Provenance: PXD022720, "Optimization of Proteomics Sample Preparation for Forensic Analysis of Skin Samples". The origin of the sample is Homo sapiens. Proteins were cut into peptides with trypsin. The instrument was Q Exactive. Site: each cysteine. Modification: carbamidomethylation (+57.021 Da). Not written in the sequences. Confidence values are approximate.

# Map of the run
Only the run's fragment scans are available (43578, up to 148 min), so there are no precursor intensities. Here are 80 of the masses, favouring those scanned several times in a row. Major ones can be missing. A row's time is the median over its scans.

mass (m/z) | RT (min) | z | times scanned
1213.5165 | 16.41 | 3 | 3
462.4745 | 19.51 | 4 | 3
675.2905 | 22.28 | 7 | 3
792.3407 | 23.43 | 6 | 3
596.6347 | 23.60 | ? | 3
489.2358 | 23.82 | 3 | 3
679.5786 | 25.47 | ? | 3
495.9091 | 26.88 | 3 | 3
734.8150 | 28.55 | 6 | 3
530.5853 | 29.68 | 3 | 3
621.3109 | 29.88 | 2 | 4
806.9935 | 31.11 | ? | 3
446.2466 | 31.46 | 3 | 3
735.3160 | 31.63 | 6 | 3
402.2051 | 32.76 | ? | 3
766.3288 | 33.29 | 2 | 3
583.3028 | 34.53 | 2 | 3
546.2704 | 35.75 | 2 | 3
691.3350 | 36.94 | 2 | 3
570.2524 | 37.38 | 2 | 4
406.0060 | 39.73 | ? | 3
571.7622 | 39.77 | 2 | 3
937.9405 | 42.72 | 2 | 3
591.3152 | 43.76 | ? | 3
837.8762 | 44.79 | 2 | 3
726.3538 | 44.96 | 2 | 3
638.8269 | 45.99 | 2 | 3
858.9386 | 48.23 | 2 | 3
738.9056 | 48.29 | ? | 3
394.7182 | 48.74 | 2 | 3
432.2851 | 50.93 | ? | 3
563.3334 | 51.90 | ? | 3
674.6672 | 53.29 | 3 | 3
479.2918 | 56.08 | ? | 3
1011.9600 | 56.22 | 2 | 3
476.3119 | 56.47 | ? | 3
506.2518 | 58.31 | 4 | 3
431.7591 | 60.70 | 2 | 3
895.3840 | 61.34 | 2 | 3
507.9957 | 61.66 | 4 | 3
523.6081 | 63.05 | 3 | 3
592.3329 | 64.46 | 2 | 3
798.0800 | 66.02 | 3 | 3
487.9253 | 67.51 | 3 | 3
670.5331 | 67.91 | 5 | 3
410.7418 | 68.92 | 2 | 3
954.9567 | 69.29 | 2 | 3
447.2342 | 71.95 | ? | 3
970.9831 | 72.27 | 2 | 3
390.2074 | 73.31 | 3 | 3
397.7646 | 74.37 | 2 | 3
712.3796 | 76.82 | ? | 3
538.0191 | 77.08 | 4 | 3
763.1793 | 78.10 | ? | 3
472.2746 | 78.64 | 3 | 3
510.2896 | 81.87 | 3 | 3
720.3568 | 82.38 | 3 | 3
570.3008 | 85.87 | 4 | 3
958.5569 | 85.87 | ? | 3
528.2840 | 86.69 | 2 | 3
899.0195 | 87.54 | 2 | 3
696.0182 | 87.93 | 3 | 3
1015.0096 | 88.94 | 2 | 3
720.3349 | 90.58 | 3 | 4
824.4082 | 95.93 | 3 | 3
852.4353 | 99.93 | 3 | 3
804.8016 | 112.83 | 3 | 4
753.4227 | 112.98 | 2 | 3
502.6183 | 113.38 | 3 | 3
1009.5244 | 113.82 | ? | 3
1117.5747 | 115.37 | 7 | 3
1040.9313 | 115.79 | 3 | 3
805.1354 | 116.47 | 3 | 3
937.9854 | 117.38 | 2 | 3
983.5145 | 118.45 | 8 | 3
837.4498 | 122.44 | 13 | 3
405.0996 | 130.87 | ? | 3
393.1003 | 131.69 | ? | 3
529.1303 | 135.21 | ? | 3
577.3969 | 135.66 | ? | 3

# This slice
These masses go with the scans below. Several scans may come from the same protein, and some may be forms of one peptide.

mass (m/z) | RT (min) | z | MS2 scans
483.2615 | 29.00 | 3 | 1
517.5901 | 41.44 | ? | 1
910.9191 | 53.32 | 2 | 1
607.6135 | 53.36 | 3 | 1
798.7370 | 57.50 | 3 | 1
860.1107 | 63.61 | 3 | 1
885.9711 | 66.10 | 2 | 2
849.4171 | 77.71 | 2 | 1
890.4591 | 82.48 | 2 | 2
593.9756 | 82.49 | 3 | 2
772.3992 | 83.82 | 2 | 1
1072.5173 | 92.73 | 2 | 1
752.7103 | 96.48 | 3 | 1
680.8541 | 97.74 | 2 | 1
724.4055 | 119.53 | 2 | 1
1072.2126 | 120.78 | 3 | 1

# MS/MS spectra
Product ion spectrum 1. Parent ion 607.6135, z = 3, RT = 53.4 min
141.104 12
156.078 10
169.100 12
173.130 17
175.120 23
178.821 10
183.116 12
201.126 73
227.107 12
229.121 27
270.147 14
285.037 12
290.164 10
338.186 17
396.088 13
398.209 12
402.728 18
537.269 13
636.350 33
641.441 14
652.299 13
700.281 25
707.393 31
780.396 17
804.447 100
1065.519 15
Rank 1: DLDEGPECTPAAQYVR, probability 90%
Protein: Desmocollin-3 (DSC3, Q14574)
Ions assigned: {"PA-28 internal": 141.104, "PA internal": 169.100, "y1": 175.120, "a2": 201.126, "PE internal": 227.107, "b2": 229.121, "TPA internal": 270.147, "y7^2+": 402.728, "y5": 636.350, "y6": 707.393, "y7": 804.447, "y9": 1065.519}

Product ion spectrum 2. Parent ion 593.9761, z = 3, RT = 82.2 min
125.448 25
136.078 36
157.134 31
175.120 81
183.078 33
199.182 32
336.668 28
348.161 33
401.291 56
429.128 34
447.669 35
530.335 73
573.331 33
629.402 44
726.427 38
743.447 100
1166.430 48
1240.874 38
Rank 1: EAFVEENAFNVEILR, probability 90%
Protein: Desmocollin-3 (DSC3, Q14574)
Ions assigned: {"y1": 175.120, "b2-18": 183.078, "b3": 348.161, "y3": 401.291, "y4": 530.335, "y5": 629.402, "y6-17": 726.427, "y6": 743.447}

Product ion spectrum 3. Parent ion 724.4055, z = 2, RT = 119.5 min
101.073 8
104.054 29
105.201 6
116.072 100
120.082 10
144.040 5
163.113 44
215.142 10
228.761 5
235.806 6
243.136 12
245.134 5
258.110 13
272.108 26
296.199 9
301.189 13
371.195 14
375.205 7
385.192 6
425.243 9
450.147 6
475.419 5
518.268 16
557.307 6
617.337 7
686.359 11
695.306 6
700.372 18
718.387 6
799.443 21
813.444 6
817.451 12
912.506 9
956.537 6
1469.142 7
Rank 1: LEQFVSILMASIP, probability 99%
Protein: Purine nucleoside phosphorylase (PNP, P00491)
Ions assigned: {"immonium Q": 101.073, "immonium M": 104.054, "y1": 116.072, "immonium F": 120.082, "a2": 215.142, "b2": 243.136, "LM internal": 245.134, "EQ internal": 258.110, "b3": 371.195, "QFV internal": 375.205, "b4": 518.268, "b5": 617.337, "b6-18": 686.359, "b7-18": 799.443, "b7": 817.451}

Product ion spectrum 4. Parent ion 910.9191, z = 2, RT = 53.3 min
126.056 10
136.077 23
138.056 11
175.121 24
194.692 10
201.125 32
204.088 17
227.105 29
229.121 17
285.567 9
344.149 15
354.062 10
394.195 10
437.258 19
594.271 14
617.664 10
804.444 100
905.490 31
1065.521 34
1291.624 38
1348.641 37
Same neutral mass as scan 1, in a different charge state and at about the same time. Recurring here: scan 1's b2, y1, y7 and y9.
Rank 1: DLDEGPECTPAAQYVR, probability 99%
Protein: Desmocollin-3 (DSC3, Q14574)
Ions assigned: {"immonium Y": 136.077, "y1": 175.121, "a2": 201.125, "PE internal": 227.105, "b2": 229.121, "b3": 344.149, "y3": 437.258, "y7": 804.444, "y8": 905.490, "y9": 1065.521, "y11": 1291.624, "y12": 1348.641}

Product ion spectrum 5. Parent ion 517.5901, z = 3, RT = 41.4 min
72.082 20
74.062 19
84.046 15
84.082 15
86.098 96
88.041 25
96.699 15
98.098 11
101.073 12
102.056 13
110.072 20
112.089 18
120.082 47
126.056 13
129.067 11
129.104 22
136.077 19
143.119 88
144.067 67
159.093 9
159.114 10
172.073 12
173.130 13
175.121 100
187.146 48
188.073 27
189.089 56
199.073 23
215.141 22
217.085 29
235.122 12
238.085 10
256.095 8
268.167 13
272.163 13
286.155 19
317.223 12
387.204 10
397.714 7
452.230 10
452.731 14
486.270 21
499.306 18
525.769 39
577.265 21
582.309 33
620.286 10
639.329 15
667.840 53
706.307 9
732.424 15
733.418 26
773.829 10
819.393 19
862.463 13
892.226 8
Rank 1: DTGNLFCTRPVDR, probability 99%
Protein: Desmocollin-3 (DSC3, Q14574)
Ions assigned: {"immonium V": 72.082, "immonium T": 74.062, "immonium L/I": 86.098, "a1": 88.041, "immonium R-17": 112.089, "immonium F": 120.082, "GN internal": 172.073, "y1": 175.121, "a2": 189.089, "b2-18": 199.073, "b2": 217.085, "b3-18": 256.095, "y7^2+": 452.230, "y4": 486.270, "y8^2+": 525.769, "y9^2+": 582.309, "y10^2+": 639.329, "y11^2+": 667.840}

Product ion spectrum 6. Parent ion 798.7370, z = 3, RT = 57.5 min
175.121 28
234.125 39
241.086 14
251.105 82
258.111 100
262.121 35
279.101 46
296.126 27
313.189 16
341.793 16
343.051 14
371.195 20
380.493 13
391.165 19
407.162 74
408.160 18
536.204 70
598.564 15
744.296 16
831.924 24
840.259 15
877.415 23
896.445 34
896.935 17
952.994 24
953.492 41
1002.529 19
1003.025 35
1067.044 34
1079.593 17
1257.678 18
Rank 1: NFEVLESSRPGTTVGVVCATDR, probability 90%
Protein: Desmocollin-3 (DSC3, Q14574)
Ions assigned: {"y1": 175.121, "a2": 234.125, "b2": 262.121, "b3": 391.165, "y16^2+": 831.924, "y17^2+": 896.445, "y18^2+": 952.994, "y18^2+ isotope": 953.492, "y19^2+": 1002.529, "y19^2+ isotope": 1003.025, "y20^2+": 1067.044}

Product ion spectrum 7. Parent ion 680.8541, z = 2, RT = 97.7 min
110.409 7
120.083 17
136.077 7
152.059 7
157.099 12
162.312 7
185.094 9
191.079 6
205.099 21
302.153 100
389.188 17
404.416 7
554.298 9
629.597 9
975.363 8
Rank 1: ASPTQNLFLSPW, probability 75%; or none of these, probability 25%
Protein: Plasminogen activator inhibitor 2 (SERPINB2, P05120), if the peptide is right
Ions assigned: {"immonium F": 120.083, "y1": 205.099, "y2": 302.153, "y3": 389.188}

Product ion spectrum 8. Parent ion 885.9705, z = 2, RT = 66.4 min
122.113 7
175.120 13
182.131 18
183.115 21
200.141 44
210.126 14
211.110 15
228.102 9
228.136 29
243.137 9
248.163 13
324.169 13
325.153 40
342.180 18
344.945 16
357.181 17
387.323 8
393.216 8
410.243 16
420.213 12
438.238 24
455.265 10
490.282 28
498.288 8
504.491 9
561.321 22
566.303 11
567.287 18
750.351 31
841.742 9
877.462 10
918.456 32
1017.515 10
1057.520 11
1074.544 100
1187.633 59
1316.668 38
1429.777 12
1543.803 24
Rank 1: QVNLEIGVNNEAPFAR, probability 99%
Protein: Desmocollin-3 (DSC3, Q14574)
Ions assigned: {"y1": 175.120, "a2": 200.141, "b2-18": 210.126, "b2-17": 211.110, "b2": 228.136, "LE internal": 243.137, "b3-18": 324.169, "b3-17": 325.153, "b3": 342.180, "NLE internal": 357.181, "b4-17": 438.238, "b4": 455.265, "y4": 490.282, "y5": 561.321, "b5-18": 566.303, "b5-17": 567.287, "parent-17^2+": 877.462, "y8": 918.456, "y9": 1017.515, "y10-17": 1057.520, "y10": 1074.544, "y11": 1187.633, "y12": 1316.668, "y14": 1543.803}

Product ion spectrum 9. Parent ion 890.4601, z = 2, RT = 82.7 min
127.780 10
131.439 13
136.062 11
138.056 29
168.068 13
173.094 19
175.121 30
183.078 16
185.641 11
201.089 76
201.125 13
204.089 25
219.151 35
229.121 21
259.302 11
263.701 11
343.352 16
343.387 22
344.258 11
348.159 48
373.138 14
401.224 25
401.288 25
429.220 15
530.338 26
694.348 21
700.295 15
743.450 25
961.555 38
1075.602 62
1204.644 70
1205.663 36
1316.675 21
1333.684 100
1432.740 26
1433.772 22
Same neutral mass as scan 2, in a different charge state and at about the same time. Recurring here: scan 2's b3, y1, y3, y4 and y6.
Rank 1: EAFVEENAFNVEILR, probability 99%
Protein: Desmocollin-3 (DSC3, Q14574)
Ions assigned: {"a2": 173.094, "y1": 175.121, "b2-18": 183.078, "b2": 201.089, "VE-28 internal": 201.125, "VE internal": 229.121, "b3": 348.159, "EEN internal": 373.138, "y3": 401.288, "b4-18": 429.220, "y4": 530.338, "y6": 743.450, "y8": 961.555, "y9": 1075.602, "y10": 1204.644, "y11-17": 1316.675, "y11": 1333.684, "y12": 1432.740}

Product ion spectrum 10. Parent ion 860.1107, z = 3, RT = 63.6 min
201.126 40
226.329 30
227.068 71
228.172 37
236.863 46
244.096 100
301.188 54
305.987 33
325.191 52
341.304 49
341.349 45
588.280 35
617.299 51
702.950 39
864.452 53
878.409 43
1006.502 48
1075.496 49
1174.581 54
Rank 1: ISTDKETNEGVLSVVKPLNYEEN, probability 55%; or none of these, probability 45%
Protein: Desmocollin-3 (DSC3, Q14574), if the peptide is right
Ions assigned: {"b2": 201.126, "y2-18": 244.096, "y8": 1006.502, "b10": 1075.496, "b11": 1174.581}

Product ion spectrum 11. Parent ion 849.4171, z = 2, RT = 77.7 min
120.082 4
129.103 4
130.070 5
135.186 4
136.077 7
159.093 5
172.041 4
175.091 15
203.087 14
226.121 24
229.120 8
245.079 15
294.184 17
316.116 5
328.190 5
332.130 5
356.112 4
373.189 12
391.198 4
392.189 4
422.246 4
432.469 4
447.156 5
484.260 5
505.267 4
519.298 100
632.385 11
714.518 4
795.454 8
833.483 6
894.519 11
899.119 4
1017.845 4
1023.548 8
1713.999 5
Rank 1: MAEDEVEVYIPQFK, probability 99%
Protein: Plasminogen activator inhibitor 2 (SERPINB2, P05120)
Ions assigned: {"immonium F": 120.082, "y1-18": 129.103, "immonium Y": 136.077, "a2": 175.091, "b2": 203.087, "PQ internal": 226.121, "EV internal": 229.120, "ED internal": 245.079, "y2": 294.184, "AED internal": 316.116, "VEV internal": 328.190, "b3": 332.130, "PQF internal": 373.189, "EVY internal": 392.189, "y3": 422.246, "b4": 447.156, "EVYI internal": 505.267, "y4": 519.298, "y5": 632.385, "y6": 795.454, "y7": 894.519, "y8": 1023.548}

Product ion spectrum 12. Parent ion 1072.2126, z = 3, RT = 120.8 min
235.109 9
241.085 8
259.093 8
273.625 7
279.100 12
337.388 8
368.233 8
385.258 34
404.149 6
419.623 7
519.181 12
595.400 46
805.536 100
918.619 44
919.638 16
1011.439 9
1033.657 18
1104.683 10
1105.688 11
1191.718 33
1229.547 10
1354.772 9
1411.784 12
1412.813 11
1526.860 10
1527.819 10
Rank 1: EEYDVFDLIAYASTADGYSADLPLPLPIR, probability 90%
Protein: Desmocollin-3 (DSC3, Q14574)
Ions assigned: {"AY internal": 235.109, "b2-18": 241.085, "b2": 259.093, "YD internal": 279.100, "y3-17": 368.233, "y3": 385.258, "b3-18": 404.149, "b4-18": 519.181, "y5": 595.400, "y7": 805.536, "y8": 918.619, "b8": 1011.439, "y9": 1033.657, "y10": 1104.683, "y10 isotope": 1105.688, "y11": 1191.718, "y12": 1354.772}

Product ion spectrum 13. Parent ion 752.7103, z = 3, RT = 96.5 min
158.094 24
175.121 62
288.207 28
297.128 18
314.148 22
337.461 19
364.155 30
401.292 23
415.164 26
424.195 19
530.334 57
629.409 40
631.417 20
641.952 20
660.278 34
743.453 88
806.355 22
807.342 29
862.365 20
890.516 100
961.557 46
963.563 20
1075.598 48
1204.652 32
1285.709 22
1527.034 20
Compared with scan 2, the neutral mass is about 476.20 Da heavier. The peaks in common include that scan's y1, y3, y4, y5 and y6.
Rank 1: QNAYEAFVEENAFNVEILR, probability 99%
Protein: Desmocollin-3 (DSC3, Q14574)
Ions assigned: {"y1-17": 158.094, "y1": 175.121, "y2": 288.207, "b3-17": 297.128, "b3": 314.148, "AYE internal": 364.155, "y3": 401.292, "y4": 530.334, "y5": 629.409, "b6-17": 660.278, "y6": 743.453, "b7-18": 806.355, "b7-17": 807.342, "y7": 890.516, "y8": 961.557, "y9": 1075.598, "y10": 1204.652}

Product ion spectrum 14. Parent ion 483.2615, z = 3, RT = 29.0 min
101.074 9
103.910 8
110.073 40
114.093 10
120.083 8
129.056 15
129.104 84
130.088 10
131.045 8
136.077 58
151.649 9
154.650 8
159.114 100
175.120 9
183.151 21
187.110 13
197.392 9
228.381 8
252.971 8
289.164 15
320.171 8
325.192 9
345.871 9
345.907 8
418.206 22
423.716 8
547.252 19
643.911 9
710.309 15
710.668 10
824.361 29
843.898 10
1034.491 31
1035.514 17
Rank 1: SVVKPLNYEENR, probability 99%
Protein: Desmocollin-3 (DSC3, Q14574)
Ions assigned: {"immonium Y": 136.077, "a2": 159.114, "y1": 175.120, "b2": 187.110, "y2": 289.164, "PLN internal": 325.192, "y3": 418.206, "y4": 547.252, "y5": 710.309, "y6": 824.361, "y8": 1034.491}

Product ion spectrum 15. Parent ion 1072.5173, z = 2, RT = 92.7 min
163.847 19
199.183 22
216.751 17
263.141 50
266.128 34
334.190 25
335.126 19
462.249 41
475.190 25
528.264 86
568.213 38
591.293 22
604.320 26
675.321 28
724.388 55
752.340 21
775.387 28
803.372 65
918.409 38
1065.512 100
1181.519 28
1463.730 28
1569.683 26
Rank 1: MGYTDILAVDPDEPVHGAPF, probability 90%
Protein: Desmocollin-3 (DSC3, Q14574)
Ions assigned: {"y2": 263.141, "HGA internal": 266.128, "PVH internal": 334.190, "PVHGA internal": 462.249, "y5": 528.264, "b5": 568.213, "PDEPVH internal": 675.321, "y7": 724.388, "y10": 1065.512, "y14": 1463.730}

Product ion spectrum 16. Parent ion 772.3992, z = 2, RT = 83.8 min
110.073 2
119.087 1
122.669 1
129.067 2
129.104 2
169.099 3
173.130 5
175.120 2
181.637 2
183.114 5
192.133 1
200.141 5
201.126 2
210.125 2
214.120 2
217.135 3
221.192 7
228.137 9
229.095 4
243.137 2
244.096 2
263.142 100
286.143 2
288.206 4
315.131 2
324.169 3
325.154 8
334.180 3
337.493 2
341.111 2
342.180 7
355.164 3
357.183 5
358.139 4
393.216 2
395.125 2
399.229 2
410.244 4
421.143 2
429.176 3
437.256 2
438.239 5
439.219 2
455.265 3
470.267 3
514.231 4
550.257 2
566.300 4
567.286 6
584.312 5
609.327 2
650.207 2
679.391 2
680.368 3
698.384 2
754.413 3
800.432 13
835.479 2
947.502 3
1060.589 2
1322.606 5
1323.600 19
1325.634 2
Relative to scan 8, this peptide measures about 227.14 Da lighter. Shared peaks include scan 8's b2, b3 and b4. Moved by the same mass: scan 8's y4 to 263.142 (y2 here), y5 to 334.180 (y3 here).
Rank 1: QVNLEIGVNNEAPF, probability 99%
Protein: Desmocollin-3 (DSC3, Q14574)
Ions assigned: {"AP internal": 169.099, "a2": 200.141, "b2-18": 210.125, "VN internal": 214.120, "b2": 228.137, "NN internal": 229.095, "LE internal": 243.137, "NE internal": 244.096, "y2": 263.142, "NEA internal": 315.131, "b3-18": 324.169, "b3-17": 325.154, "y3": 334.180, "b3": 342.180, "NLE internal": 357.183, "NNE internal": 358.139, "EIGV internal": 399.229, "NNEA internal": 429.176, "b4-18": 437.256, "b4-17": 438.239, "b4": 455.265, "NLEI internal": 470.267, "b5-18": 566.300, "b5-17": 567.286, "b5": 584.312, "b6-18": 679.391, "b6-17": 680.368, "b7": 754.413, "b8-18": 835.479}

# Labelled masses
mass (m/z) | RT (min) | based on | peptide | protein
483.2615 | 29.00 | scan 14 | SVVKPLNYEENR | DSC3
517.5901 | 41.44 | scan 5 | DTGNLFCTRPVDR | DSC3
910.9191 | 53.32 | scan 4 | DLDEGPECTPAAQYVR | DSC3
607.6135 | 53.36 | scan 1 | DLDEGPECTPAAQYVR | DSC3
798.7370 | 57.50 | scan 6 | NFEVLESSRPGTTVGVVCATDR | DSC3
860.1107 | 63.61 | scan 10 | ISTDKETNEGVLSVVKPLNYEEN (uncertain) | DSC3, if the peptide is right
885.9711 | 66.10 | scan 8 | QVNLEIGVNNEAPFAR | DSC3
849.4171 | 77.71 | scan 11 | MAEDEVEVYIPQFK | SERPINB2
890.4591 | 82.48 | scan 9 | EAFVEENAFNVEILR | DSC3
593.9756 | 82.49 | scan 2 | EAFVEENAFNVEILR | DSC3
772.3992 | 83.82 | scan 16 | QVNLEIGVNNEAPF | DSC3
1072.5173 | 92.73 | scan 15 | MGYTDILAVDPDEPVHGAPF | DSC3
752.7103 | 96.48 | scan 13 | QNAYEAFVEENAFNVEILR | DSC3
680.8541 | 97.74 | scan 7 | ASPTQNLFLSPW (uncertain) | SERPINB2, if the peptide is right
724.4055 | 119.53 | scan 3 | LEQFVSILMASIP | PNP
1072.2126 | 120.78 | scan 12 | EEYDVFDLIAYASTADGYSADLPLPLPIR | DSC3

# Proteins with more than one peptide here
- Scans 1, 2, 4, 5, 6, 8, 9, 12, 13, 14, 15 and 16: 10 peptides of Desmocollin-3 (DSC3, Q14574). These scans cover residues 191-232, 249-270, 357-375, 418-445, 464-479 and 589-608 of its 896 residues. Scan 10 may belong here too.